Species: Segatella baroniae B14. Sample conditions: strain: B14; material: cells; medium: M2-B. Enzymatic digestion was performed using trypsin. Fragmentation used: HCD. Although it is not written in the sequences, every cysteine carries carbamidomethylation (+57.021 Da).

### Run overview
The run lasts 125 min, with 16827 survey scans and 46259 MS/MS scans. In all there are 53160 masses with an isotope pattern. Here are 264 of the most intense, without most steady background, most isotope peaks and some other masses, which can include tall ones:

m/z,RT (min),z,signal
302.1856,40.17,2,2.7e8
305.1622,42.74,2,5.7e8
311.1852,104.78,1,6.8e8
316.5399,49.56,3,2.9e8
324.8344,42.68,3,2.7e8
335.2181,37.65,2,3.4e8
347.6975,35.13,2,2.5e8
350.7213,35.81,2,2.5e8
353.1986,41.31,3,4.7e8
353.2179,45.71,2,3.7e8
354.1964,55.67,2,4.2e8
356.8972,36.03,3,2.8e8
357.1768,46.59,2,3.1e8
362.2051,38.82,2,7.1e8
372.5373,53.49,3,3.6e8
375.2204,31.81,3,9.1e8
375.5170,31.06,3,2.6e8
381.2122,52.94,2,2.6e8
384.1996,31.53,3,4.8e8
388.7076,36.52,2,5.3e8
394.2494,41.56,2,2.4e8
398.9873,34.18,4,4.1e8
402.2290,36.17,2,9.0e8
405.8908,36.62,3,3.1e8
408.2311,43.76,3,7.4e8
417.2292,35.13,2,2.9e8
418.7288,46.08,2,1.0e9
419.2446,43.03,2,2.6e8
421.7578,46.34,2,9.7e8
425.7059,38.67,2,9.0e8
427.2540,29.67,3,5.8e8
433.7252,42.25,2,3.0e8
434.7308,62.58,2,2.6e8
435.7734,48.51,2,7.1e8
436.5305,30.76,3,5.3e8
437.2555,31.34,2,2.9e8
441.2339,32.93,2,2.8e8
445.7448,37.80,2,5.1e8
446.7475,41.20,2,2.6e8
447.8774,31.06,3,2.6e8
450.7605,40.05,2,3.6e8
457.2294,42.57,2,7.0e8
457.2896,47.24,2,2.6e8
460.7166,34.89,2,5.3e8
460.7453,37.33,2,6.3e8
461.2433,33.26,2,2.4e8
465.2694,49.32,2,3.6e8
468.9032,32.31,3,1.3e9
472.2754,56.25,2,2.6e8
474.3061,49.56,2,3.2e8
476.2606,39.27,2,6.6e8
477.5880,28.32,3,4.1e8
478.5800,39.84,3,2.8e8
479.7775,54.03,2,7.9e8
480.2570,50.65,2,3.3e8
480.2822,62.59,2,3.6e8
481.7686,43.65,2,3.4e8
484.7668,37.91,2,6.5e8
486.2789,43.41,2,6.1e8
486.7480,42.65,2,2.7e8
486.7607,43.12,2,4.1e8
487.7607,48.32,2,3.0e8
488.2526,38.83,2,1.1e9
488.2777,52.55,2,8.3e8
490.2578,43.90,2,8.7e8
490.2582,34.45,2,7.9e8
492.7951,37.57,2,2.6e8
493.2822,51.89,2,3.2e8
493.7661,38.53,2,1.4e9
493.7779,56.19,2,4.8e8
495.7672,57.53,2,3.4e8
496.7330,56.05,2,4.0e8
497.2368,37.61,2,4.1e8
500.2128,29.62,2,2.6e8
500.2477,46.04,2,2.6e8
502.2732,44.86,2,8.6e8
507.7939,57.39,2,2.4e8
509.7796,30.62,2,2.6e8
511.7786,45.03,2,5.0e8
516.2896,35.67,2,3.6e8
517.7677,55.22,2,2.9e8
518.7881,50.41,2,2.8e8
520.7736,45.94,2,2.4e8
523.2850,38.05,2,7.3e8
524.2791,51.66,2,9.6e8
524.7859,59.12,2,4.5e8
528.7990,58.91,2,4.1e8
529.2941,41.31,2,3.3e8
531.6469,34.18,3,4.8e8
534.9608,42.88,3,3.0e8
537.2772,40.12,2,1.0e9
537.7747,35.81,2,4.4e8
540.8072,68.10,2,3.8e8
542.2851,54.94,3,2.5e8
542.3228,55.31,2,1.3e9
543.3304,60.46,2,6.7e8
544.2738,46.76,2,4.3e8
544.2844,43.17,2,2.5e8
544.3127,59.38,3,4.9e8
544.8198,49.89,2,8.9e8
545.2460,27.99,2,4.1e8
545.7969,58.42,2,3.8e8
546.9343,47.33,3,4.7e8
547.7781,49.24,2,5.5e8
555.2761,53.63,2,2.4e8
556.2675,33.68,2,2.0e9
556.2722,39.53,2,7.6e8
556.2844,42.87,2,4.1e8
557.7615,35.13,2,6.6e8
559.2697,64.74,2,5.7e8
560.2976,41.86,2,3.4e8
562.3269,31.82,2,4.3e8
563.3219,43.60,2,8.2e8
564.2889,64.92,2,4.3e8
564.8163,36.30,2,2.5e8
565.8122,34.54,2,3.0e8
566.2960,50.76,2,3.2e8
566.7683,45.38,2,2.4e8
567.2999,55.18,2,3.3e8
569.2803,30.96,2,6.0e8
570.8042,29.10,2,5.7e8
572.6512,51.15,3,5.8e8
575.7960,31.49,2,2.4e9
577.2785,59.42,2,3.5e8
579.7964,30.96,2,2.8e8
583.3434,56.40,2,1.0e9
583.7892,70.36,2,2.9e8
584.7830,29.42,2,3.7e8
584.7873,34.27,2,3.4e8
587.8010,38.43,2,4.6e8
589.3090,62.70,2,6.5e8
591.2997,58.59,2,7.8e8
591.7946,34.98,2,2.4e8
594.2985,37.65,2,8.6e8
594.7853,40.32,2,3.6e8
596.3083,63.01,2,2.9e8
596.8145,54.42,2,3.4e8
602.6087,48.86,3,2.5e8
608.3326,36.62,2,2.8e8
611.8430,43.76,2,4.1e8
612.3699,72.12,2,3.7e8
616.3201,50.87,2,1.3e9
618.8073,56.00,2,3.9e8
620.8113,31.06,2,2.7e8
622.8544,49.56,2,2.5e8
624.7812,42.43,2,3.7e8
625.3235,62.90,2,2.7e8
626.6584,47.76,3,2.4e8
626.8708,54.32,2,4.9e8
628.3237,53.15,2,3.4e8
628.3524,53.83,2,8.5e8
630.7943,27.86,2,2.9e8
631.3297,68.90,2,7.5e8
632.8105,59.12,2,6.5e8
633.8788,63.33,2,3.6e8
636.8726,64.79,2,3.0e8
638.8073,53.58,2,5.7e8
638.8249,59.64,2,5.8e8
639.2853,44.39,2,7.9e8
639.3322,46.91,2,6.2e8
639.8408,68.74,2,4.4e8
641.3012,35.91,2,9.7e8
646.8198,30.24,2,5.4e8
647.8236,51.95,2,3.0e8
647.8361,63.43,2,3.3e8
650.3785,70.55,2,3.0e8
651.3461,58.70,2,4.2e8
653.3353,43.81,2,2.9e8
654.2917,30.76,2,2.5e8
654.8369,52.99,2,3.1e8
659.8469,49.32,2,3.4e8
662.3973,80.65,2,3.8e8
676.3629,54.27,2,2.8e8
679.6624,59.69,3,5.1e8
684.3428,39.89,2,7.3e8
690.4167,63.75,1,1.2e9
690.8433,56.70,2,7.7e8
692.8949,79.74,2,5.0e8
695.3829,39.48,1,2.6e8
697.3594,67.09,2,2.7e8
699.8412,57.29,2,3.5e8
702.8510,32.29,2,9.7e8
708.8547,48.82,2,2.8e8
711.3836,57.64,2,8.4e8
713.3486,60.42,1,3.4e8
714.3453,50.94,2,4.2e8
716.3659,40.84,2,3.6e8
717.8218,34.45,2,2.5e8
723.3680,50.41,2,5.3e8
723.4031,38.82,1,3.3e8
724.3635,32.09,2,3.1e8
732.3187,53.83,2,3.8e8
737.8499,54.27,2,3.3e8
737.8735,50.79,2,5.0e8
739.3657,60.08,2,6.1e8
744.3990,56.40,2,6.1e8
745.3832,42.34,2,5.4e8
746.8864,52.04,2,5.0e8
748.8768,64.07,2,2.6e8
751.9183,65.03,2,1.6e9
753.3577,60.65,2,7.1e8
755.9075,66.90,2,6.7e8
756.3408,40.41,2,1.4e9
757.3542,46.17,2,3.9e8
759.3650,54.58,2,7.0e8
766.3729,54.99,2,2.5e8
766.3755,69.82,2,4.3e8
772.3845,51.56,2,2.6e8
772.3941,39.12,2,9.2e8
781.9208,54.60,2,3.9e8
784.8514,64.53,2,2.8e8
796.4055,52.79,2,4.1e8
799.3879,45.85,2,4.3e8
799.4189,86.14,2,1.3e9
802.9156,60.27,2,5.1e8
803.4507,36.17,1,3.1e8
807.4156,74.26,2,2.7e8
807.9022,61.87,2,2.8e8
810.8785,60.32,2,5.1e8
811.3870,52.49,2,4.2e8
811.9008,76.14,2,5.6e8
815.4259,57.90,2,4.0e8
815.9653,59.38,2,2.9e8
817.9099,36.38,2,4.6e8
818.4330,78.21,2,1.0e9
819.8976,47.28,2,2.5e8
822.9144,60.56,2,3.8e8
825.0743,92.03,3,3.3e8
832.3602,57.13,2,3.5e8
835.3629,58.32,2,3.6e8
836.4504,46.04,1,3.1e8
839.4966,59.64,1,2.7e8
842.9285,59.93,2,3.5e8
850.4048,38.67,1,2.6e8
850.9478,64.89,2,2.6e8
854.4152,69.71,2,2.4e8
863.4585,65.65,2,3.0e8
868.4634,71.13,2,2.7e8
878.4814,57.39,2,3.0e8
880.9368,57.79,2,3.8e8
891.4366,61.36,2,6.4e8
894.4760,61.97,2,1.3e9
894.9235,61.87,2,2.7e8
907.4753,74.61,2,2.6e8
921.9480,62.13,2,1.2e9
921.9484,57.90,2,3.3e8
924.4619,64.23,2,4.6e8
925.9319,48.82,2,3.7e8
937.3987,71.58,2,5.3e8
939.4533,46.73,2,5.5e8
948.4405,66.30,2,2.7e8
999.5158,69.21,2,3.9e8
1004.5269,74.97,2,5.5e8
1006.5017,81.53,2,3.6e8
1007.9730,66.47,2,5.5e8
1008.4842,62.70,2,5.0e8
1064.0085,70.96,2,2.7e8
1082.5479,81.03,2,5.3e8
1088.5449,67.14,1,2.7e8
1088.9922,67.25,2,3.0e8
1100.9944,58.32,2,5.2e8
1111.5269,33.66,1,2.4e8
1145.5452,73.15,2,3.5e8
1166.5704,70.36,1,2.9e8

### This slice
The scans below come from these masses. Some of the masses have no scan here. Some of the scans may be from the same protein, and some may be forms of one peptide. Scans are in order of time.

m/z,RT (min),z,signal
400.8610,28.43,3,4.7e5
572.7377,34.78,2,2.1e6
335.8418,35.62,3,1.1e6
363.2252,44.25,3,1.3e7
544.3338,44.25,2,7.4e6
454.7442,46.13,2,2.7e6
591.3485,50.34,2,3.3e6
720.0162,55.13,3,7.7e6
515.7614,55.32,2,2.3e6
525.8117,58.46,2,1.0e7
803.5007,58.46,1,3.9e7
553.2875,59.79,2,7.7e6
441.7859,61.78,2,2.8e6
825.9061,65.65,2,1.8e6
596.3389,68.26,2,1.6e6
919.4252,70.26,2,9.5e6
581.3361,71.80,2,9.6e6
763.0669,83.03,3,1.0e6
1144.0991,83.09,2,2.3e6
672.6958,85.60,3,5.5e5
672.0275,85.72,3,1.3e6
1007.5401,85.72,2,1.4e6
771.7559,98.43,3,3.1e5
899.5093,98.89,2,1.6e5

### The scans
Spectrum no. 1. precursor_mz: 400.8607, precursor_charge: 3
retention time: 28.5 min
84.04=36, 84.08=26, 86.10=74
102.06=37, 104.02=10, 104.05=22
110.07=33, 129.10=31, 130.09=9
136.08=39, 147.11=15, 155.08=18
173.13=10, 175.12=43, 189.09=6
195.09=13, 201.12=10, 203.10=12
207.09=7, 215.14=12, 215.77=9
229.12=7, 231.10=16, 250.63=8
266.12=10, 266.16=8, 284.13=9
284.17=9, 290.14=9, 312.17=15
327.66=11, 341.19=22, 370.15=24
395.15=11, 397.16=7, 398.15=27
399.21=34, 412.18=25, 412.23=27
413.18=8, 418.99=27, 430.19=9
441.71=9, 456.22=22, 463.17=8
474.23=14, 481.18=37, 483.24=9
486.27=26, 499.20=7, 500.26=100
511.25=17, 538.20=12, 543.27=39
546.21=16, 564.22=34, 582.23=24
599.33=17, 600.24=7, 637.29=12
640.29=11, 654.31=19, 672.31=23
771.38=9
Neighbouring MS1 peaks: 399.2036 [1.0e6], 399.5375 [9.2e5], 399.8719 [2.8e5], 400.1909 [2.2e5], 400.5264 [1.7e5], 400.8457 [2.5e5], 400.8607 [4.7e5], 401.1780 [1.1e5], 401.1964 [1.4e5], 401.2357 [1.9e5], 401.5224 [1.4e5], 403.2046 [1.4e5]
Peak assignments: 147.11 [y1 +K]; 284.17 [y2 +H]; 341.19 [y3 +G]; 412.23 [y4 +A]; 543.27 [y5 +M]; 672.31 [y6 +E]; 771.38 [y7 +V]; 430.19 [b4]; 129.10 [y1-H2O]; 130.09 [y1-NH3]; 266.16 [y2-H2O]; 654.31 [y6-H2O]; 327.66 [y6-H2O 2+]; 441.71 [y8-H2O 2+]; 284.13 [b3-NH3]; 412.18 [b4-H2O]; 511.25 [b5-H2O]; 640.29 [b6-H2O]; 397.16 [MAGH internal]; 84.04 [imm E-H2O]; 84.08 [imm K-NH3]; 102.06 [imm E]; 104.05 [imm M]; 110.07 [imm H]
Match: QATEVEMAGHK
Confidence in the match: 99%

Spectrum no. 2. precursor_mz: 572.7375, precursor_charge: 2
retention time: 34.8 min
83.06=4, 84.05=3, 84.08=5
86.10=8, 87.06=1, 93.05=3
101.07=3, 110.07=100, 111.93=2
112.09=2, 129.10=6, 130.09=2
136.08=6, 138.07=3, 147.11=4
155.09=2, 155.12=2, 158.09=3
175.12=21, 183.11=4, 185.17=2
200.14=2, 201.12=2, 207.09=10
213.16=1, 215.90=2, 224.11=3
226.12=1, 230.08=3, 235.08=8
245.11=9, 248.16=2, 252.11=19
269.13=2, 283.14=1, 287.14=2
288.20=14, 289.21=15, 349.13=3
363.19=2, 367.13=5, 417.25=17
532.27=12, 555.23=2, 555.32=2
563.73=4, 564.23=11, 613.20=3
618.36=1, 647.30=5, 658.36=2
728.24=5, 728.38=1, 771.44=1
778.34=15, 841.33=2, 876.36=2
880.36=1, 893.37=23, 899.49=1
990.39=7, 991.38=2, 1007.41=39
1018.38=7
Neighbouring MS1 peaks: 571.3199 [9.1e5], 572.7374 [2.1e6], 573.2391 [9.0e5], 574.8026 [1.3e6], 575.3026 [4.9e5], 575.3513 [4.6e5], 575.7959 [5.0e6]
Peak assignments: 175.12 [y1 +R]; 417.25 [y3 +LE]; 532.27 [y4 +D]; 647.30 [y5 +D]; 778.34 [y6 +M]; 893.37 [y7 +D]; 1007.41 [y8 +N]; 252.11 [b2 +HN]; 367.13 [b3 +D]; 613.20 [b5 +MD]; 158.09 [y1-NH3]; 287.14 [y2-NH3]; 990.39 [y8-NH3]; 235.08 [b2-NH3]; 349.13 [b3-H2O]; 224.11 [a2]; 563.73 [p-H2O 2+]; 564.23 [p-NH3 2+]; 230.08 [ND internal]; 84.05 [imm E-H2O]; 86.10 [imm L/I]; 87.06 [imm N]; 110.07 [imm H]; 112.09 [imm R-NH3]
Match: HNDMDDLER
Confidence in the match: 99%

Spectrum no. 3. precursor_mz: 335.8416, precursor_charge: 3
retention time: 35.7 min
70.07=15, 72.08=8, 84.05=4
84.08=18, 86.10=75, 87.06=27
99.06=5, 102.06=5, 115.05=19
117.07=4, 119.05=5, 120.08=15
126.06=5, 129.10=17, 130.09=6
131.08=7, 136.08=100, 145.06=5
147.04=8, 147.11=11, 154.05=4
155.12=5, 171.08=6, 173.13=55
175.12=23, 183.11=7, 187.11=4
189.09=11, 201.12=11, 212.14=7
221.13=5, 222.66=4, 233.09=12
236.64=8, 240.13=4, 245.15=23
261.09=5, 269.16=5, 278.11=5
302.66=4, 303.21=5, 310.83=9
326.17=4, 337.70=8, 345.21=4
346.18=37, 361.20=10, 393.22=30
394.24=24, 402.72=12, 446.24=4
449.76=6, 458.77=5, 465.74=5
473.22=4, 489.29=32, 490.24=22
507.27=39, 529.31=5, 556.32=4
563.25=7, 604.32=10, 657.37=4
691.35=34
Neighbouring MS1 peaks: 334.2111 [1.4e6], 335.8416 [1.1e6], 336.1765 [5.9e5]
Peak assignments: 147.11 [y1 +K]; 303.21 [y2 +R]; 489.29 [y3 +W]; 245.15 [y3 2+]; 604.32 [y4 +D]; 302.66 [y4 2+]; 691.35 [y5 +S]; 346.18 [y5 2+]; 402.72 [y6 2+ +I]; 446.24 [y7 2+ +S]; 115.05 [b2 +GG]; 129.10 [y1-H2O]; 130.09 [y1-NH3]; 236.64 [y3-NH3 2+]; 465.74 [y8-H2O 2+]; 87.06 [a2]; 84.08 [imm K-NH3]; 86.10 [imm L/I]
Match: GGSISDWRK
Confidence in the match: 99%

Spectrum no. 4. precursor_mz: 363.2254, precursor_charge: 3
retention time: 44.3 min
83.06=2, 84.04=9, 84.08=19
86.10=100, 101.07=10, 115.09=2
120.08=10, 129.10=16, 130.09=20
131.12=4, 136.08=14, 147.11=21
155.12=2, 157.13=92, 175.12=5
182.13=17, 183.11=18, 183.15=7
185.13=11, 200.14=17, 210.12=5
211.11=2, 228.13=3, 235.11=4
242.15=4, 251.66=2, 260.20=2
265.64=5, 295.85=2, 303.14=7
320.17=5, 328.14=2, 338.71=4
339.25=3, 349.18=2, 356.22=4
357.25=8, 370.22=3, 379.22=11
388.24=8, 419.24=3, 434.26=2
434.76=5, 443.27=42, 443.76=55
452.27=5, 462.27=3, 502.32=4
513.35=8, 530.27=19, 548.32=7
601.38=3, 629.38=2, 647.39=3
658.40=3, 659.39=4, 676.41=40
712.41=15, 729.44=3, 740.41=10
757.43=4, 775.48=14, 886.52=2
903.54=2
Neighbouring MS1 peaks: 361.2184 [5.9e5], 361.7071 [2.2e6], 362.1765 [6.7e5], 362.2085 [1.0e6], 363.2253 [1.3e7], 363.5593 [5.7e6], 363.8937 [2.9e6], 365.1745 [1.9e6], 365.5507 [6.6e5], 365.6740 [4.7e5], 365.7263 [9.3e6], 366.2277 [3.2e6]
Peak assignments: 147.11 [y1 +K]; 260.20 [y2 +I]; 357.25 [y3 +P]; 513.35 [y4 +R]; 676.41 [y5 +Y]; 338.71 [y5 2+]; 775.48 [y6 +V]; 388.24 [y6 2+]; 903.54 [y7 +Q]; 452.27 [y7 2+]; 185.13 [b2 +AI]; 129.10 [y1-H2O]; 130.09 [y1-NH3]; 659.39 [y5-NH3]; 886.52 [y7-NH3]; 443.76 [y7-NH3 2+]; 157.13 [a2]; 200.14 [QV-CO internal]; 228.13 [QV internal]; 242.15 [IQ internal]; 320.17 [YR internal]; 419.24 [VYR internal]; 84.04 [imm Q-NH3]; 84.08 [imm K-NH3]; 86.10 [imm L/I]; 101.07 [imm Q]; 136.08 [imm Y]
Match: AIQVYRPIK
Confidence in the match: 99%

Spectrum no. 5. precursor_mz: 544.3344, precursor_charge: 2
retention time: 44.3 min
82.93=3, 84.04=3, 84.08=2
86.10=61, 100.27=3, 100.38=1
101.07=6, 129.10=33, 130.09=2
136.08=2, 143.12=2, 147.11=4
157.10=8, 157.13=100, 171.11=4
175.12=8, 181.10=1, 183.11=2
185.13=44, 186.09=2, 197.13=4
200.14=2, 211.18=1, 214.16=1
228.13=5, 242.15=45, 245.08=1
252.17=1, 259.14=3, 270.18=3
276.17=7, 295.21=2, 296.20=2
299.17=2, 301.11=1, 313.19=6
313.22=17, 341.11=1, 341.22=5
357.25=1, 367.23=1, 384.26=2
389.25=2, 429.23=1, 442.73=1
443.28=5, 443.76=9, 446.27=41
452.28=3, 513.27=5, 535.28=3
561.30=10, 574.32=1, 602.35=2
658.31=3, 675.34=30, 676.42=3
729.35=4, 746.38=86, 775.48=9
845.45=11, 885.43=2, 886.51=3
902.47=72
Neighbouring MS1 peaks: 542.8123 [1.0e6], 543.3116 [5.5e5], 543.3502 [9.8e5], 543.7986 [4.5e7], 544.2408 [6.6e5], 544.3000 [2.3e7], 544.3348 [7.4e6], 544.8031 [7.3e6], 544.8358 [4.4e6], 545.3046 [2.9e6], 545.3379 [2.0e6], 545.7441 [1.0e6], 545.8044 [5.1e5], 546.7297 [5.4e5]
The same neutral mass as scan 4, at another charge and at about the same time. Shared peaks include that scan's b2, y1, y3, y5, y6 and y7 2+.
Peak assignments: 147.11 [y1 +K]; 357.25 [y3 +PI]; 676.42 [y5 +YR]; 775.48 [y6 +V]; 452.28 [y7 2+ +Q]; 185.13 [b2 +AI]; 313.19 [b3 +Q]; 129.10 [y1-H2O]; 130.09 [y1-NH3]; 886.51 [y7-NH3]; 443.76 [y7-NH3 2+]; 157.13 [a2]; 84.04 [imm Q-NH3]; 84.08 [imm K-NH3]; 86.10 [imm L/I]; 101.07 [imm Q]; 136.08 [imm Y]
Match: AIQVYRPIK
Confidence in the match: 98%
Probable second peptide in the scan: ALGVANDGITR, charge 2, m/z 543.80; its peaks: 175.12 [y1]; 242.15 [b3]; 276.17 [y2]; 341.22 [b4]; 389.25 [y3]; 446.27 [y4]; 561.30 [y5]; 675.34 [y6]; 746.38 [y7]; 845.45 [y8]; 902.47 [y9]

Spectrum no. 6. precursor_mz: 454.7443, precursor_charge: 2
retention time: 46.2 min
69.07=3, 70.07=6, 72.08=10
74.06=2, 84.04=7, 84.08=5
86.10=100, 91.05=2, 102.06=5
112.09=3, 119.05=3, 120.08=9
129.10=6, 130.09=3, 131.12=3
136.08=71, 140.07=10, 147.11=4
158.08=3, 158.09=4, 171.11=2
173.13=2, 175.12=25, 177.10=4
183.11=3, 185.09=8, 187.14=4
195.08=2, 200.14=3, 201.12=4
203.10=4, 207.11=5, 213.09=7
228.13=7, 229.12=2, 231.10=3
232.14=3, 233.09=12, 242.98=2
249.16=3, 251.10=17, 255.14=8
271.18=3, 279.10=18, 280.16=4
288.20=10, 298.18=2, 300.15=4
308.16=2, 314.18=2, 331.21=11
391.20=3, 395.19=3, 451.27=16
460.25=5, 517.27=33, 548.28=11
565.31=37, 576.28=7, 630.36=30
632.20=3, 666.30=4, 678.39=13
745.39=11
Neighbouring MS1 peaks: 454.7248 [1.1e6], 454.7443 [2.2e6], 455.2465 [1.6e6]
Peak assignments: 175.12 [y1 +R]; 288.20 [y2 +L]; 451.27 [y3 +Y]; 565.31 [y4 +N]; 678.39 [y5 +I]; 231.10 [b2 +ET]; 158.09 [y1-NH3]; 271.18 [y2-NH3]; 548.28 [y4-NH3]; 213.09 [b2-H2O]; 102.06 [a1]; 203.10 [a2]; 200.14 [IN-CO internal]; 228.13 [IN internal]; 391.20 [INY internal]; 74.06 [imm T]; 84.04 [imm E-H2O]; 86.10 [imm L/I]; 112.09 [imm R-NH3]; 136.08 [imm Y]
Match: ETINYLR
Confidence in the match: 95%

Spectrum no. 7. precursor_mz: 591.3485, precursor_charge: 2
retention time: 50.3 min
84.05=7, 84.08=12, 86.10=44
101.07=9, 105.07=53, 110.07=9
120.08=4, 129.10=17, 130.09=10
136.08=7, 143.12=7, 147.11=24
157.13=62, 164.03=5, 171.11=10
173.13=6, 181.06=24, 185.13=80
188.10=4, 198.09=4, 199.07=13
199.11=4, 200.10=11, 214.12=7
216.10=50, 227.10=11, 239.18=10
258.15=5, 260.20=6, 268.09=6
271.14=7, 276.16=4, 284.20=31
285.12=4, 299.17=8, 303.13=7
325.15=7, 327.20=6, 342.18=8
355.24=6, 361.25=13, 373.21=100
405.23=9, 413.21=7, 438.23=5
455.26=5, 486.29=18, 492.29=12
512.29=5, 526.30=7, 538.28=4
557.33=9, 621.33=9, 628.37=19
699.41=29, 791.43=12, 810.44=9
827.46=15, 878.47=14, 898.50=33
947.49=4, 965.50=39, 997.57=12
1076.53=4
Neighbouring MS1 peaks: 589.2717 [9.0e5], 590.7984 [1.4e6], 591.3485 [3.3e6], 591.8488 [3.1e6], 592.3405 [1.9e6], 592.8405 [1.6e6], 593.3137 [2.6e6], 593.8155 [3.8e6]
Peak assignments: 147.11 [y1 +K]; 276.16 [y2 +E]; 373.21 [y3 +P]; 486.29 [y4 +L]; 557.33 [y5 +A]; 628.37 [y6 +A]; 699.41 [y7 +A]; 827.46 [y8 +Q]; 898.50 [y9 +A]; 997.57 [y10 +V]; 185.13 [b2 +AL]; 284.20 [b3 +V]; 129.10 [y1-H2O]; 130.09 [y1-NH3]; 258.15 [y2-H2O]; 810.44 [y8-NH3]; 405.23 [y8-H2O 2+]; 157.13 [a2]; 143.12 [VA-CO internal]; 171.11 [VA internal]; 199.11 [PE-CO internal]; 200.10 [AQ internal]; 214.12 [AAA internal]; 227.10 [PE internal]; 271.14 [AQA internal]; 299.17 [VAQ internal]; 327.20 [AAAL internal]; 342.18 [AQAA internal]; 84.05 [imm E-H2O]; 84.08 [imm K-NH3]; 86.10 [imm L/I]; 101.07 [imm Q]
Match: ALVAQAAALPEK
Confidence in the match: 99%

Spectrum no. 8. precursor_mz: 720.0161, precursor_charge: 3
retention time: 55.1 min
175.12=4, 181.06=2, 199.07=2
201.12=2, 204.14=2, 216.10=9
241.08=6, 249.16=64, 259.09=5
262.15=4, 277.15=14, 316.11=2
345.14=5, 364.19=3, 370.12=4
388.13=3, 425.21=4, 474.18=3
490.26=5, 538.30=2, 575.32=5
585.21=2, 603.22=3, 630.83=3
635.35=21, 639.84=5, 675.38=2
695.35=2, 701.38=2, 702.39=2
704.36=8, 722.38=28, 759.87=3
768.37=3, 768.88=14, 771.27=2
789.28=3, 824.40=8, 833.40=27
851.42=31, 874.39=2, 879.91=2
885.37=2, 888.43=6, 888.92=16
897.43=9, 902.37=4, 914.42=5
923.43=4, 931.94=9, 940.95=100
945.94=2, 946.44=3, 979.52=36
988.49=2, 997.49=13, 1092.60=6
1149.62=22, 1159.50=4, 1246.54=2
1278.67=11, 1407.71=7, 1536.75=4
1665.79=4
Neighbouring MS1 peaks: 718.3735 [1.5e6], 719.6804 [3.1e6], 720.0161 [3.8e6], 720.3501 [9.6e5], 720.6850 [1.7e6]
Peak assignments: 175.12 [y1 +R]; 262.15 [y2 +S]; 425.21 [y3 +Y]; 538.30 [y4 +L]; 635.35 [y5 +P]; 722.38 [y6 +S]; 851.42 [y7 +E]; 979.52 [y8 +K]; 490.26 [y8 2+]; 1092.60 [y9 +I]; 1149.62 [y10 +G]; 575.32 [y10 2+]; 1278.67 [y11 +E]; 639.84 [y11 2+]; 1407.71 [y12 +E]; 704.36 [y12 2+]; 1536.75 [y13 +E]; 768.88 [y13 2+]; 1665.79 [y14 +E]; 833.40 [y14 2+]; 897.43 [y15 2+ +Q]; 940.95 [y16 2+ +S]; 997.49 [y17 2+ +L]; 277.15 [b2 +YL]; 364.19 [b3 +S]; 630.83 [y11-H2O 2+]; 695.35 [y12-H2O 2+]; 759.87 [y13-H2O 2+]; 824.40 [y14-H2O 2+]; 888.43 [y15-H2O 2+]; 888.92 [y15-NH3 2+]; 931.94 [y16-H2O 2+]; 988.49 [y17-H2O 2+]; 249.16 [a2]; 201.12 [LS internal]; 216.10 [SQ internal]; 241.08 [EE-H2O internal]; 259.09 [EE internal]; 316.11 [EEG internal]; 345.14 [SQE internal]; 370.12 [EEE-H2O internal]; 388.13 [EEE internal]
Match: YLSQEEEEGIKESPLYSR picked at isotope +1
Confidence in the match: 99%

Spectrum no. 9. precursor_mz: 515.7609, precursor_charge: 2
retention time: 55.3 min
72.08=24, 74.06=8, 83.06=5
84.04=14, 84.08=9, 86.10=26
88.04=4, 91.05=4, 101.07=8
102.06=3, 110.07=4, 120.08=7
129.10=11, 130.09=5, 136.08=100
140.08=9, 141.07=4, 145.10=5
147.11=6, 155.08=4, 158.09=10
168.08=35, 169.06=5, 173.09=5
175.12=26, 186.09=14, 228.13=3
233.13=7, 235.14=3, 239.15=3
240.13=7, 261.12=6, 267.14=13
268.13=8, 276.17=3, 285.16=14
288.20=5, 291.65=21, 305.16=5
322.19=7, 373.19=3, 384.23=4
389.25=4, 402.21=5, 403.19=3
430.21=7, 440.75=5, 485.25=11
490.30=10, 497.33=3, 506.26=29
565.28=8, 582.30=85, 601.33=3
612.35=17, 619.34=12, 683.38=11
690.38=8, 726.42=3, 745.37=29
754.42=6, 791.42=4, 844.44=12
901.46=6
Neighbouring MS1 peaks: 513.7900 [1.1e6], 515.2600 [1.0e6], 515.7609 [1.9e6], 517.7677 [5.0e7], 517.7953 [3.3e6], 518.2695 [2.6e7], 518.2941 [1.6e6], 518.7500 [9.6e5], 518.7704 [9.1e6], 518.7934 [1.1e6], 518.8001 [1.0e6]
Peak assignments: 175.12 [y1 +R]; 322.19 [y2 +F]; 485.25 [y3 +Y]; 582.30 [y4 +P]; 291.65 [y4 2+]; 745.37 [y5 +Y]; 373.19 [y5 2+]; 844.44 [y6 +V]; 901.46 [y7 +G]; 186.09 [b2 +QG]; 285.16 [b3 +V]; 305.16 [y2-NH3]; 565.28 [y4-NH3]; 168.08 [b2-H2O]; 169.06 [b2-NH3]; 267.14 [b3-H2O]; 268.13 [b3-NH3]; 430.21 [b4-H2O]; 101.07 [a1]; 158.09 [a2]; 506.26 [p-H2O 2+]; 233.13 [YP-CO internal]; 261.12 [YP internal]; 72.08 [imm V]; 84.04 [imm Q-NH3]; 120.08 [imm F]; 136.08 [imm Y]
Match: QGVYPYFR picked at isotope +1
Confidence in the match: 99%

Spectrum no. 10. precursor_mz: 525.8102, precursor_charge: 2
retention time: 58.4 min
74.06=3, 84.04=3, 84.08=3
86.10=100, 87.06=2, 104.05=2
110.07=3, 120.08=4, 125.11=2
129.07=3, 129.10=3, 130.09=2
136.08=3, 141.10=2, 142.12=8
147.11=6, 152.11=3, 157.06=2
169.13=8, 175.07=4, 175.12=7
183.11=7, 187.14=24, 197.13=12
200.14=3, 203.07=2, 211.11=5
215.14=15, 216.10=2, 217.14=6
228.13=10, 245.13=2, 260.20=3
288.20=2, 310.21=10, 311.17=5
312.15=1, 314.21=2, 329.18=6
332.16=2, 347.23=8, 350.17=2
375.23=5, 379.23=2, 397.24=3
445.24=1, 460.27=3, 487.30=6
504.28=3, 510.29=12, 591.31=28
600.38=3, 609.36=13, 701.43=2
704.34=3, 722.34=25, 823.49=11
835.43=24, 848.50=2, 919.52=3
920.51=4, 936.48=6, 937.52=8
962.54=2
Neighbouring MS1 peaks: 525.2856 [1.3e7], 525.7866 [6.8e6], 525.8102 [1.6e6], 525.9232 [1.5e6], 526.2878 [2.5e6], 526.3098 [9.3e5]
Peak assignments: 147.11 [y1 +K]; 260.20 [y2 +L]; 347.23 [y3 +S]; 510.29 [y4 +Y]; 609.36 [y5 +V]; 823.49 [y7 +TL]; 228.13 [b2 +IN]; 329.18 [b3 +T]; 129.10 [y1-H2O]; 130.09 [y1-NH3]; 919.52 [y8-H2O]; 920.51 [y8-NH3]; 460.27 [y8-H2O 2+]; 211.11 [b2-NH3]; 311.17 [b3-H2O]; 312.15 [b3-NH3]; 200.14 [a2]; 216.10 [NT internal]; 314.21 [TLV internal]; 332.16 [VYS-H2O internal]; 350.17 [VYS internal]; 74.06 [imm T]; 84.08 [imm K-NH3]; 86.10 [imm L/I]; 87.06 [imm N]; 136.08 [imm Y]
Match: INTLVYSLK
Confidence in the match: 99%
Probable second peptide in the scan: LTLMSESLR, charge 2, m/z 525.29; its peaks: 175.12 [y1]; 215.14 [b2]; 288.20 [y2]; 375.23 [y3]; 504.28 [y4]; 591.31 [y5]; 835.43 [y7]; 936.48 [y8]

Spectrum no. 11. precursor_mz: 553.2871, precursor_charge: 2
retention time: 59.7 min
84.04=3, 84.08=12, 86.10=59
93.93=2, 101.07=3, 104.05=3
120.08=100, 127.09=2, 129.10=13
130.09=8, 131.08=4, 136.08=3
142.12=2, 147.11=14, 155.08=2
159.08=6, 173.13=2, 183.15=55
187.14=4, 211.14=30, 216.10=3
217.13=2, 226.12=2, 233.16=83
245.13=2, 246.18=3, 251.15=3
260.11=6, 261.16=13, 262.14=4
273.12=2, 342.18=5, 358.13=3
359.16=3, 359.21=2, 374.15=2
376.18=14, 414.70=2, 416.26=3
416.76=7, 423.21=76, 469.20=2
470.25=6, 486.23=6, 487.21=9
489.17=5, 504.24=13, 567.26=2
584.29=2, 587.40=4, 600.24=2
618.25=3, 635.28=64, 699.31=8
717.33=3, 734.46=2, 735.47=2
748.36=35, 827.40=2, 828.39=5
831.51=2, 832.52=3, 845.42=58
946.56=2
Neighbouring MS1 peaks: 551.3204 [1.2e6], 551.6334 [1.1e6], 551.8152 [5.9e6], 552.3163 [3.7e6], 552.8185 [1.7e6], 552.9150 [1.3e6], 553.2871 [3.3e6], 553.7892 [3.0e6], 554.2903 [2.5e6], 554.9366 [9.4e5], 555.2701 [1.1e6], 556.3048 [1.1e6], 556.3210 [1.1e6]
Peak assignments: 147.11 [y1 +K]; 262.14 [y2 +D]; 376.18 [y3 +N]; 504.24 [y4 +Q]; 635.28 [y5 +M]; 748.36 [y6 +L]; 845.42 [y7 +P]; 423.21 [y7 2+]; 261.16 [b2 +FL]; 129.10 [y1-H2O]; 130.09 [y1-NH3]; 359.16 [y3-NH3]; 486.23 [y4-H2O]; 487.21 [y4-NH3]; 618.25 [y5-NH3]; 828.39 [y7-NH3]; 414.70 [y7-NH3 2+]; 827.40 [b7-NH3]; 233.16 [a2]; 183.15 [LP-CO internal]; 211.14 [LP internal]; 245.13 [LM internal]; 260.11 [MQ internal]; 342.18 [PLM internal]; 374.15 [MQN internal]; 489.17 [MQND internal]; 584.29 [PLMQN internal]; 699.31 [PLMQND internal]; 84.04 [imm Q-NH3]; 84.08 [imm K-NH3]; 86.10 [imm L/I]; 101.07 [imm Q]; 104.05 [imm M]; 120.08 [imm F]
Match: FLPLMQNDK
Confidence in the match: 99%

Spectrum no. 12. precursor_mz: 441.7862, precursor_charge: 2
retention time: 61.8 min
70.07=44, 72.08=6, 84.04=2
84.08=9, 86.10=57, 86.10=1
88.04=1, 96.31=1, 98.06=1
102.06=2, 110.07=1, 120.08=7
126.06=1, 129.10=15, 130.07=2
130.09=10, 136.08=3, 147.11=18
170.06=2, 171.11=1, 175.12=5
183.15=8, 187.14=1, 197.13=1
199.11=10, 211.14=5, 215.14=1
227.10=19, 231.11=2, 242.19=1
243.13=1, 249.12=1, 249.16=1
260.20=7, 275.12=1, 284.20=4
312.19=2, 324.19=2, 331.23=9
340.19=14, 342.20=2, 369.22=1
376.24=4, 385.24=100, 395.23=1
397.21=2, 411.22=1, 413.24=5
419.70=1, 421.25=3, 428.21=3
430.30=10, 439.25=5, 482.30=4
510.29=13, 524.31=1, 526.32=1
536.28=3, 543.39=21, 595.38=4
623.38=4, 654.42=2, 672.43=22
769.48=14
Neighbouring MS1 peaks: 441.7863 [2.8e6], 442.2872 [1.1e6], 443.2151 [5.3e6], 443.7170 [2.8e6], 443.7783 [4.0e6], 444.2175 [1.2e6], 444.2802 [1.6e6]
Peak assignments: 147.11 [y1 +K]; 260.20 [y2 +L]; 331.23 [y3 +A]; 430.30 [y4 +V]; 543.39 [y5 +I]; 672.43 [y6 +E]; 769.48 [y7 +P]; 385.24 [y7 2+]; 211.14 [b2 +LP]; 340.19 [b3 +E]; 623.38 [b6 +IVA]; 129.10 [y1-H2O]; 130.09 [y1-NH3]; 242.19 [y2-H2O]; 654.42 [y6-H2O]; 376.24 [y7-H2O 2+]; 183.15 [a2]; 312.19 [a3]; 595.38 [a6]; 171.11 [VA internal]; 199.11 [PE-CO internal]; 215.14 [EI-CO internal]; 227.10 [PE internal]; 243.13 [EI internal]; 284.20 [IVA internal]; 324.19 [EIV-H2O internal]; 342.20 [EIV internal]; 413.24 [EIVA internal]; 439.25 [PEIV internal]; 510.29 [PEIVA internal]; 70.07 [imm P]; 72.08 [imm V]; 84.04 [imm E-H2O]; 84.08 [imm K-NH3]; 86.10 [imm L/I]; 102.06 [imm E]
Match: LPEIVALK
Confidence in the match: 99%

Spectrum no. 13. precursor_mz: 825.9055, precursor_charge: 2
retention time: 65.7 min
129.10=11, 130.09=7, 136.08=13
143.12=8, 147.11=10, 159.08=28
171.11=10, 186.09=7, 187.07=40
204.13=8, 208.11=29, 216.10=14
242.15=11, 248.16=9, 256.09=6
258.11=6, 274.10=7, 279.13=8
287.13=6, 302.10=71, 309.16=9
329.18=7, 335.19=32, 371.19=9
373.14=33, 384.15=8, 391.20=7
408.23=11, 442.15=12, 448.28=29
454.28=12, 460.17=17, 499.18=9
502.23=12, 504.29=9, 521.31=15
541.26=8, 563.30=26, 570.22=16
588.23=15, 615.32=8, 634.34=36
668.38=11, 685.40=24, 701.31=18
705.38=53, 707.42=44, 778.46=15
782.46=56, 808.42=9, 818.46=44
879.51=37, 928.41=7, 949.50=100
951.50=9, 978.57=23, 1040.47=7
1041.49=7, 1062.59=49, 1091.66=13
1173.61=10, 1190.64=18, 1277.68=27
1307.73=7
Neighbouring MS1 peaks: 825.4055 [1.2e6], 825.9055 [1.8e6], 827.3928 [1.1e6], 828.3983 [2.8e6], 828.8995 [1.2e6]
Peak assignments: 147.11 [y1 +K]; 248.16 [y2 +T]; 335.19 [y3 +S]; 448.28 [y4 +I]; 563.30 [y5 +D]; 634.34 [y6 +A]; 705.38 [y7 +A]; 818.46 [y8 +L]; 949.50 [y9 +M]; 1062.59 [y10 +I]; 1190.64 [y11 +Q]; 1277.68 [y12 +S]; 187.07 [b2 +DA]; 302.10 [b3 +D]; 373.14 [b4 +A]; 460.17 [b5 +S]; 588.23 [b6 +Q]; 701.31 [b7 +I]; 129.10 [y1-H2O]; 130.09 [y1-NH3]; 1173.61 [y11-NH3]; 442.15 [b5-H2O]; 570.22 [b6-H2O]; 928.41 [b9-NH3]; 159.08 [a2]; 274.10 [a3]; 216.10 [SQ internal]; 242.15 [QI internal]; 258.11 [ADA internal]; 287.13 [ASQ internal]; 329.18 [SQI internal]; 371.19 [LAAD internal]
Match: DADASQIMLAADISTK picked at isotope +1
Confidence in the match: 99%

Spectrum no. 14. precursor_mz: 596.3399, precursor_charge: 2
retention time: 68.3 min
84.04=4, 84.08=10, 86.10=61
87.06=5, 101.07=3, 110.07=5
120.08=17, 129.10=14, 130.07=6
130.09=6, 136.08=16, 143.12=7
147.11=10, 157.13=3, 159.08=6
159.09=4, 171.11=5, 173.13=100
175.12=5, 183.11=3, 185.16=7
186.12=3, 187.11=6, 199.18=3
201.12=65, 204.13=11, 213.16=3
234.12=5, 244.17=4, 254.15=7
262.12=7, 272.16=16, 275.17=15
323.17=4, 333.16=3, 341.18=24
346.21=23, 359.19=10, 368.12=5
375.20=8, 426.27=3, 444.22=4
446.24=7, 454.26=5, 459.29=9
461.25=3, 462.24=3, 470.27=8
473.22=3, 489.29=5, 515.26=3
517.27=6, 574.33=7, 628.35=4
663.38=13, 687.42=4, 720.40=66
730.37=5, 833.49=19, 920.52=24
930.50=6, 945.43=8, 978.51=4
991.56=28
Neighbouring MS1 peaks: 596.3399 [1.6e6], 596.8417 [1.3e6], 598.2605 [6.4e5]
Peak assignments: 147.11 [y1 +K]; 204.13 [y2 +G]; 275.17 [y3 +A]; 346.21 [y4 +A]; 459.29 [y5 +I]; 663.38 [y7 +GF]; 720.40 [y8 +G]; 833.49 [y9 +I]; 920.52 [y10 +S]; 991.56 [y11 +A]; 201.12 [b2 +SL]; 272.16 [b3 +A]; 359.19 [b4 +S]; 129.10 [y1-H2O]; 130.09 [y1-NH3]; 186.12 [y2-H2O]; 187.11 [y2-NH3]; 183.11 [b2-H2O]; 254.15 [b3-H2O]; 341.18 [b4-H2O]; 454.26 [b5-H2O]; 173.13 [a2]; 244.17 [a3]; 143.12 [IG-CO internal]; 159.08 [AS internal]; 171.11 [IG internal]; 262.12 [GGF internal]; 375.20 [IGGF internal]; 84.08 [imm K-NH3]; 86.10 [imm L/I]; 120.08 [imm F]
Match: SLASIGGFIAAGK
Confidence in the match: 99%

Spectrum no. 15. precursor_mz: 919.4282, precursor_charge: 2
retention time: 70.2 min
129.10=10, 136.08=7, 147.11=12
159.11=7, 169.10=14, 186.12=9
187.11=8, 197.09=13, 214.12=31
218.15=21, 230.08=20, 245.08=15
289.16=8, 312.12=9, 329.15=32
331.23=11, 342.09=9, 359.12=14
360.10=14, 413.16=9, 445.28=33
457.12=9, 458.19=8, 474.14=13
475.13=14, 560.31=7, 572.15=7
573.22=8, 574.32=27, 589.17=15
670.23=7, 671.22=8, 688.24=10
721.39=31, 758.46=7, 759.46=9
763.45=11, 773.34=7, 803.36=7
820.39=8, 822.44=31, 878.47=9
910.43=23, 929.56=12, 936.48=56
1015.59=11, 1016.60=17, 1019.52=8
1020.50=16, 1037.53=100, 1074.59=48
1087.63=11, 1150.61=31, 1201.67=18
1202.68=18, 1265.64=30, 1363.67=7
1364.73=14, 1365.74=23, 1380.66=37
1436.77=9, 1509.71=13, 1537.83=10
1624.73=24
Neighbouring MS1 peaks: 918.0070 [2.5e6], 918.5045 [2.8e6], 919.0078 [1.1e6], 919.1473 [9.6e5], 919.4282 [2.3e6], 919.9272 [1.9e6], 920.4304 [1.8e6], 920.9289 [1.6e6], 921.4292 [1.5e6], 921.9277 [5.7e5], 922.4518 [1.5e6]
Peak assignments: 147.11 [y1 +K]; 218.15 [y2 +A]; 331.23 [y3 +L]; 445.28 [y4 +N]; 574.32 [y5 +E]; 721.39 [y6 +F]; 822.44 [y7 +T]; 936.48 [y8 +N]; 1037.53 [y9 +T]; 1150.61 [y10 +L]; 1265.64 [y11 +D]; 1380.66 [y12 +D]; 1509.71 [y13 +E]; 1624.73 [y14 +D]; 214.12 [b2 +VN]; 329.15 [b3 +D]; 458.19 [b4 +E]; 573.22 [b5 +D]; 688.24 [b6 +D]; 129.10 [y1-H2O]; 1019.52 [y9-H2O]; 1020.50 [y9-NH3]; 197.09 [b2-NH3]; 312.12 [b3-NH3]; 670.23 [b6-H2O]; 671.22 [b6-NH3]; 186.12 [a2]; 230.08 [ND internal]; 245.08 [DE internal]; 342.09 [DED-H2O internal]; 359.12 [NDE internal]; 360.10 [DED internal]; 474.14 [NDED internal]; 475.13 [DEDD internal]
Match: VNDEDDLTNTFENLAK
Confidence in the match: 99%
Probable second peptide in the scan: SVITAYNASGIVVTAVGGR, charge 2, m/z 918.00; its peaks: 187.11 [b2]; 289.16 [y3]; 560.31 [y6]; 758.46 [y8]; 1015.59 [y11]

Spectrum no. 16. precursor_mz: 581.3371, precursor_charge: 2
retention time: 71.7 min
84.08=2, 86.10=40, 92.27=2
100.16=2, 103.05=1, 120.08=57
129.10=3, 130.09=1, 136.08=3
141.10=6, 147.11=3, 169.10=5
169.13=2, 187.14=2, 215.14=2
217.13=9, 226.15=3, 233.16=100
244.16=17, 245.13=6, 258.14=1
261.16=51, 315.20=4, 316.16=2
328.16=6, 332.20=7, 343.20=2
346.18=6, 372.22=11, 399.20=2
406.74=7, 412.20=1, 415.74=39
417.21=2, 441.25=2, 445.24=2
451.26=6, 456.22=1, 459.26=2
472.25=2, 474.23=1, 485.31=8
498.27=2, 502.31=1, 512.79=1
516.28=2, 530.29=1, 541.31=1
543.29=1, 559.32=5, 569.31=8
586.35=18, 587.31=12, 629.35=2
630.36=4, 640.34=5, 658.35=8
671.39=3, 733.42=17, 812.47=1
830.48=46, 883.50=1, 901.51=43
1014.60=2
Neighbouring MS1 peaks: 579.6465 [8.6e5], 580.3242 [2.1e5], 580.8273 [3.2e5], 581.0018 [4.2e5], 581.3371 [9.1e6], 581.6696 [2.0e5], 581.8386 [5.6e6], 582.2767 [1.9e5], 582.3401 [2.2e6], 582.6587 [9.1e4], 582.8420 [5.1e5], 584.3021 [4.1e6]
Peak assignments: 147.11 [y1 +K]; 244.16 [y2 +P]; 315.20 [y3 +A]; 372.22 [y4 +G]; 485.31 [y5 +L]; 586.35 [y6 +T]; 733.42 [y7 +F]; 830.48 [y8 +P]; 415.74 [y8 2+]; 901.51 [y9 +A]; 451.26 [y9 2+]; 1014.60 [y10 +I]; 261.16 [b2 +FI]; 332.20 [b3 +A]; 129.10 [y1-H2O]; 130.09 [y1-NH3]; 226.15 [y2-H2O]; 812.47 [y8-H2O]; 406.74 [y8-H2O 2+]; 883.50 [y9-H2O]; 233.16 [a2]; 141.10 [AP-CO internal]; 169.10 [AP internal]; 187.14 [TL-CO internal]; 215.14 [TL internal]; 217.13 [PF-CO internal]; 245.13 [PF internal]; 316.16 [APF internal]; 328.16 [PFT-H2O internal]; 343.20 [TLGA internal]; 346.18 [PFT internal]; 417.21 [APFT internal]; 459.26 [PFTL internal]; 516.28 [PFTLG internal]; 587.31 [PFTLGA internal]; 84.08 [imm K-NH3]; 86.10 [imm L/I]; 120.08 [imm F]
Match: FIAPFTLGAPK
Confidence in the match: 99%

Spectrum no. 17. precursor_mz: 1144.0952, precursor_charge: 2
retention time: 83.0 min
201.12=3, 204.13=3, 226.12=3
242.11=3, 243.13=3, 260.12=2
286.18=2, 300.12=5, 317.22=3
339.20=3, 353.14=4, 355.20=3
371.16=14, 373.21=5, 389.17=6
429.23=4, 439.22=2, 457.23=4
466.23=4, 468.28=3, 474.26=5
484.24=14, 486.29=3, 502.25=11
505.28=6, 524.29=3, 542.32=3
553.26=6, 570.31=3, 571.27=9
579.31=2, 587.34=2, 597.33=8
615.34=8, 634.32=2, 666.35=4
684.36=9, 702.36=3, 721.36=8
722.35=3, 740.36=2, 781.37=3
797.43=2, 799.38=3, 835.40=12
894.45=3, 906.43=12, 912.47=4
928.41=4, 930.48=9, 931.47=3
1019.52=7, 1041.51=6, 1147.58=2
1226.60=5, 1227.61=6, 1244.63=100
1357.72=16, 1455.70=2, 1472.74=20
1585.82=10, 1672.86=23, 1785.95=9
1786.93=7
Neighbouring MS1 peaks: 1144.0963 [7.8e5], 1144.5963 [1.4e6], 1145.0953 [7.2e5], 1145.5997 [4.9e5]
Peak assignments: 204.13 [y2 +GK]; 317.22 [y3 +L]; 505.28 [y5 +GM]; 634.32 [y6 +E]; 721.36 [y7 +S]; 835.40 [y8 +N]; 906.43 [y9 +A]; 1019.52 [y10 +L]; 1147.58 [y11 +Q]; 1244.63 [y12 +P]; 1357.72 [y13 +I]; 1472.74 [y14 +D]; 1585.82 [y15 +L]; 1672.86 [y16 +S]; 1785.95 [y17 +L]; 389.17 [b4]; 502.25 [b5 +L]; 615.34 [b6 +L]; 702.36 [b7 +S]; 930.48 [b9 +LD]; 1227.61 [y12-NH3]; 1455.70 [y14-NH3]; 300.12 [b3-H2O]; 371.16 [b4-H2O]; 484.24 [b5-H2O]; 597.33 [b6-H2O]; 684.36 [b7-H2O]; 797.43 [b8-H2O]; 912.47 [b9-H2O]; 474.26 [a5]; 201.12 [LS internal]; 226.12 [PQ internal]; 242.11 [STA-H2O internal]; 260.12 [STA internal]; 286.18 [TAL internal]; 339.20 [IPQ internal]; 373.21 [STAL internal]; 429.23 [LSLD internal]
Match: ESTALLSLDIPQLANSEGMLGK
Confidence in the match: 99%

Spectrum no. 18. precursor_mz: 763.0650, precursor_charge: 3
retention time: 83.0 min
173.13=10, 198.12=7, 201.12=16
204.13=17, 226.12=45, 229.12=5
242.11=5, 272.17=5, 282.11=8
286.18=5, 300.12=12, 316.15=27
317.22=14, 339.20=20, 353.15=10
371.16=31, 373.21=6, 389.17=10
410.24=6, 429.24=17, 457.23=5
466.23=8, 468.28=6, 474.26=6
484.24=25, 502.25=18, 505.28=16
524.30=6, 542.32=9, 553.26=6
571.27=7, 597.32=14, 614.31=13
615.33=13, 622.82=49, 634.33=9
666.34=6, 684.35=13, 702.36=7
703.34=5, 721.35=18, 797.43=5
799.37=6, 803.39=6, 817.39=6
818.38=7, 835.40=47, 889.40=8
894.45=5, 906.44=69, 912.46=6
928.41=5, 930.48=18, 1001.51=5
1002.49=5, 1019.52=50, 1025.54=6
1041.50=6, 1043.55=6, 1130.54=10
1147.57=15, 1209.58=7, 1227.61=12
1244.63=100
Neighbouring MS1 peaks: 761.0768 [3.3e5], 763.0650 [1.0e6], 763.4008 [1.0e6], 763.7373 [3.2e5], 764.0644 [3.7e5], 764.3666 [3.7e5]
The same neutral mass as scan 17, in a different charge state and at about the same time. Shared peaks include that scan's y5, y6, y7, y8, y9, y10, y11 and y12.
Peak assignments: 204.13 [y2 +GK]; 317.22 [y3 +L]; 505.28 [y5 +GM]; 634.33 [y6 +E]; 721.35 [y7 +S]; 835.40 [y8 +N]; 906.44 [y9 +A]; 1019.52 [y10 +L]; 1147.57 [y11 +Q]; 1244.63 [y12 +P]; 622.82 [y12 2+]; 389.17 [b4]; 502.25 [b5 +L]; 615.33 [b6 +L]; 930.48 [b9 +SLD]; 1043.55 [b10 +I]; 703.34 [y7-H2O]; 817.39 [y8-H2O]; 818.38 [y8-NH3]; 889.40 [y9-NH3]; 1001.51 [y10-H2O]; 1002.49 [y10-NH3]; 1130.54 [y11-NH3]; 1227.61 [y12-NH3]; 614.31 [y12-NH3 2+]; 300.12 [b3-H2O]; 371.16 [b4-H2O]; 484.24 [b5-H2O]; 597.32 [b6-H2O]; 684.35 [b7-H2O]; 474.26 [a5]; 173.13 [LS-CO internal]; 198.12 [PQ-CO internal]; 201.12 [LS internal]; 226.12 [PQ internal]; 229.12 [LD internal]; 286.18 [TAL internal]; 316.15 [SLD internal]; 339.20 [IPQ internal]; 373.21 [STAL internal]; 410.24 [PQLA internal]; 429.24 [LSLD internal]
Match: ESTALLSLDIPQLANSEGMLGK
Confidence in the match: 99%

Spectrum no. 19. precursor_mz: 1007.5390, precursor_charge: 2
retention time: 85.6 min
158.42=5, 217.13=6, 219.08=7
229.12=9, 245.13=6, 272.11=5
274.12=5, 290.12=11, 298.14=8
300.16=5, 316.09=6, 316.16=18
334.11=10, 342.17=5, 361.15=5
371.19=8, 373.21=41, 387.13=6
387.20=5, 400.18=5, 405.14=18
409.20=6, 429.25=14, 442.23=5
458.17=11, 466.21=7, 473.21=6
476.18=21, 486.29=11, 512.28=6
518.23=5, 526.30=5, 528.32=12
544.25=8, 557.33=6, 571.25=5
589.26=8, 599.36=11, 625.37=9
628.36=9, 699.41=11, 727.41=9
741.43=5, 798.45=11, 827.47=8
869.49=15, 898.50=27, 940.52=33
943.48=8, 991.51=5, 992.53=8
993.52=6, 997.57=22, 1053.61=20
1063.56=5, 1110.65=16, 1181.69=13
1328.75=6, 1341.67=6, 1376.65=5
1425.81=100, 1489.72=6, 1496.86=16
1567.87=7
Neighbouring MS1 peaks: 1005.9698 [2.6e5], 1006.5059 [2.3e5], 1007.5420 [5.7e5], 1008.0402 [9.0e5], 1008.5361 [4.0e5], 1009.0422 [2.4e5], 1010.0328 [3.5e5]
Against scan 7, this peptide measures about 832.38 Da heavier. The peaks in common include scan 7's y3, y4, y5, y6, y7, y8, y9 and y10.
Peak assignments: 373.21 [y3 +PEK]; 486.29 [y4 +L]; 557.33 [y5 +A]; 628.36 [y6 +A]; 699.41 [y7 +A]; 827.47 [y8 +Q]; 898.50 [y9 +A]; 997.57 [y10 +V]; 1110.65 [y11 +L]; 1181.69 [y12 +A]; 1328.75 [y13 +F]; 1425.81 [y14 +P]; 1496.86 [y15 +A]; 1567.87 [y16 +A]; 229.12 [b2 +LD]; 518.23 [b5 +SMA]; 589.26 [b6 +A]; 298.14 [b3-H2O]; 571.25 [b6-H2O]; 217.13 [PF-CO internal]; 219.08 [SM internal]; 245.13 [PF internal]; 272.11 [SMA-H2O internal]; 274.12 [MAA internal]; 290.12 [SMA internal]; 316.09 [DSM-H2O internal]; 316.16 [APF internal]; 334.11 [DSM internal]; 361.15 [SMAA internal]; 405.14 [DSMA internal]; 429.25 [PFAL internal]; 528.32 [PFALV internal]; 599.36 [PFALVA internal]
Match: LDSMAAPFALVAQAAALPEK
Confidence in the match: 99%

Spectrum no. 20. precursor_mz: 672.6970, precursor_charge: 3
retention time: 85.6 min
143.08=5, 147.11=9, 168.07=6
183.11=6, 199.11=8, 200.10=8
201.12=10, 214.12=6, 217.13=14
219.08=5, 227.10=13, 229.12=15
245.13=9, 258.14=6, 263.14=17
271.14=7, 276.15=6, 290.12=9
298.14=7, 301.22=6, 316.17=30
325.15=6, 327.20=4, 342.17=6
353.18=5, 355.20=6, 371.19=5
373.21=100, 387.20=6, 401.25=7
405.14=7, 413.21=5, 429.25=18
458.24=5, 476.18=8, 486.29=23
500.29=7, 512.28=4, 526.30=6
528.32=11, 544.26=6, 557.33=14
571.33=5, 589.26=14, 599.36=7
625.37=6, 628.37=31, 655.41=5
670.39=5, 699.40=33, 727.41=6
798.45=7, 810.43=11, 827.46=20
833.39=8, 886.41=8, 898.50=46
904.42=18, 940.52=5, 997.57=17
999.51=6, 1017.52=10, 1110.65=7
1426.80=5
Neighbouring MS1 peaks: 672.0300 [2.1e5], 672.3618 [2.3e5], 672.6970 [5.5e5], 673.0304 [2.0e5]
Peak assignments: 147.11 [y1 +K]; 276.15 [y2 +E]; 373.21 [y3 +P]; 486.29 [y4 +L]; 557.33 [y5 +A]; 628.37 [y6 +A]; 699.40 [y7 +A]; 827.46 [y8 +Q]; 898.50 [y9 +A]; 997.57 [y10 +V]; 1110.65 [y11 +L]; 229.12 [b2 +LD]; 589.26 [b6]; 833.39 [b8 +PF]; 904.42 [b9 +A]; 258.14 [y2-H2O]; 355.20 [y3-H2O]; 810.43 [y8-NH3]; 298.14 [b3-H2O]; 886.41 [b9-H2O]; 201.12 [a2]; 143.08 [AA internal]; 199.11 [PE-CO internal]; 200.10 [AQ internal]; 214.12 [AAA internal]; 219.08 [SM internal]; 227.10 [PE internal]; 271.14 [AQA internal]; 290.12 [SMA internal]; 316.17 [APF internal]; 327.20 [AAAL internal]; 342.17 [AQAA internal]; 387.20 [AAPF internal]; 405.14 [DSMA internal]; 429.25 [PFAL internal]; 599.36 [PFALVA internal]
Match: LDSMAAPFALVAQAAALPEK picked at isotope +2
Confidence in the match: 99%

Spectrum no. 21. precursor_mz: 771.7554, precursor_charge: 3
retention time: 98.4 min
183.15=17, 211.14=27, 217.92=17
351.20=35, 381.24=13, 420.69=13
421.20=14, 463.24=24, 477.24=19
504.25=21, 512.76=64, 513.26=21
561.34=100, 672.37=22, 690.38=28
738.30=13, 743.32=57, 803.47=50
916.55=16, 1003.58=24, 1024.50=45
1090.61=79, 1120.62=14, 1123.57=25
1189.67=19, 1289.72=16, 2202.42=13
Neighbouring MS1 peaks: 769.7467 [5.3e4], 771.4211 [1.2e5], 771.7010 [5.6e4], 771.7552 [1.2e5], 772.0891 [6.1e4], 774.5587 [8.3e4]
Peak assignments: 351.20 [y3 +FGK]; 561.34 [y5 +PL]; 690.38 [y6 +E]; 803.47 [y7 +I]; 916.55 [y8 +L]; 1003.58 [y9 +S]; 1090.61 [y10 +S]; 1189.67 [y11 +V]; 743.32 [b7]; 420.69 [b8 2+ +P]; 477.24 [b9 2+ +L]; 1024.50 [b10 +A]; 512.76 [b10 2+]; 1123.57 [b11 +V]; 672.37 [y6-H2O]; 504.25 [b10-NH3 2+]; 183.15 [PL-CO internal]; 211.14 [PL internal]
Match: GVDDKNNPLAVVSSLIEPLFGK picked at isotope +1
Confidence in the match: 99%

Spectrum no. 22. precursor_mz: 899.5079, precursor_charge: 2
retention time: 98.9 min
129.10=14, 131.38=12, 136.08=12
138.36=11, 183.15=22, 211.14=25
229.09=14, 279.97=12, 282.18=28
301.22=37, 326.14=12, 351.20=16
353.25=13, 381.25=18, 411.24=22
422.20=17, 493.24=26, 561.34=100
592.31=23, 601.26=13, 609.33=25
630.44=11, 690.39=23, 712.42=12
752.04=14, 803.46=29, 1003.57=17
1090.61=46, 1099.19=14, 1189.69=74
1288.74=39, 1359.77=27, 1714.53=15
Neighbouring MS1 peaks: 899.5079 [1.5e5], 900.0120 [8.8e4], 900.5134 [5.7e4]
Peak assignments: 351.20 [y3 +FGK]; 561.34 [y5 +PL]; 690.39 [y6 +E]; 803.46 [y7 +I]; 1003.57 [y9 +SL]; 1090.61 [y10 +S]; 1189.69 [y11 +V]; 1288.74 [y12 +V]; 1359.77 [y13 +A]; 229.09 [b2 +NN]; 326.14 [b3 +P]; 609.33 [b6 +LAV]; 129.10 [y1-H2O]; 422.20 [b4-NH3]; 493.24 [b5-NH3]; 592.31 [b6-NH3]; 183.15 [PL-CO internal]; 211.14 [PL internal]; 282.18 [PLA internal]; 381.25 [PLAV internal]
Match: NNPLAVVSSLIEPLFGK
Confidence in the match: 99%

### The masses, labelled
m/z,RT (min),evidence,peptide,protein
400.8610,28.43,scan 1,QATEVEMAGHK,bioF
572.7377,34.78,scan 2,HNDMDDLER,bioF
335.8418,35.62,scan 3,GGSISDWRK,Uncharacterized protein (D8DWW1)
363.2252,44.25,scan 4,AIQVYRPIK,Uncharacterized protein (D8DWW1)
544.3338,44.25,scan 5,AIQVYRPIK,Uncharacterized protein (D8DWW1)
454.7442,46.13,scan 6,ETINYLR,bioF
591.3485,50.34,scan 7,ALVAQAAALPEK,Uncharacterized protein (D8DWW1)
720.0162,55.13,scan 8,YLSQEEEEGIKESPLYSR picked at isotope +1,Uncharacterized protein (D8DWW1)
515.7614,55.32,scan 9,QGVYPYFR picked at isotope +1,bioF
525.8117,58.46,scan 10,INTLVYSLK,Uncharacterized protein (D8DWW1)
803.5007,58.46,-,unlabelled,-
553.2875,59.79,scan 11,FLPLMQNDK,Uncharacterized protein (D8DWW1)
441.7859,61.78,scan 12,LPEIVALK,bioF
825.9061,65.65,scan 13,DADASQIMLAADISTK picked at isotope +1,Uncharacterized protein (D8DWW1)
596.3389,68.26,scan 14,SLASIGGFIAAGK,bioF
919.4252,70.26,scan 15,VNDEDDLTNTFENLAK,Uncharacterized protein (D8DWW1)
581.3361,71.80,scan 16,FIAPFTLGAPK,Uncharacterized protein (D8DWW1)
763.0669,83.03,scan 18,ESTALLSLDIPQLANSEGMLGK,Uncharacterized protein (D8DWW1)
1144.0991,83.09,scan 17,ESTALLSLDIPQLANSEGMLGK,Uncharacterized protein (D8DWW1)
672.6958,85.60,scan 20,LDSMAAPFALVAQAAALPEK picked at isotope +2,Uncharacterized protein (D8DWW1)
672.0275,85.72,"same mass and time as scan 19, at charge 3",LDSMAAPFALVAQAAALPEK,Uncharacterized protein (D8DWW1)
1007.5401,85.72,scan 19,LDSMAAPFALVAQAAALPEK,Uncharacterized protein (D8DWW1)
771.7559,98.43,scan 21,GVDDKNNPLAVVSSLIEPLFGK picked at isotope +1,Uncharacterized protein (D8DWW1)
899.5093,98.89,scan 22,NNPLAVVSSLIEPLFGK,Uncharacterized protein (D8DWW1)

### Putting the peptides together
- Scans 1, 2, 6, 9, 12 and 14: 6 peptides of 8-amino-7-oxononanoate synthase (bioF, D8DY50, Segatella baroniae). These scans cover residues 20-27, 33-43, 155-163, 191-198 and 243-262 of its 395 residues.
- Scans 3, 4, 5, 7, 8, 10, 11, 13, 15, 16, 17, 18, 19, 20, 21 and 22: 13 peptides of Uncharacterized protein (PBR_2189, D8DWW1, Segatella baroniae). These scans cover residues 16-37, 78-93, 145-209, 233-241, 265-273, 338-346 and 409-439 of its 439 residues.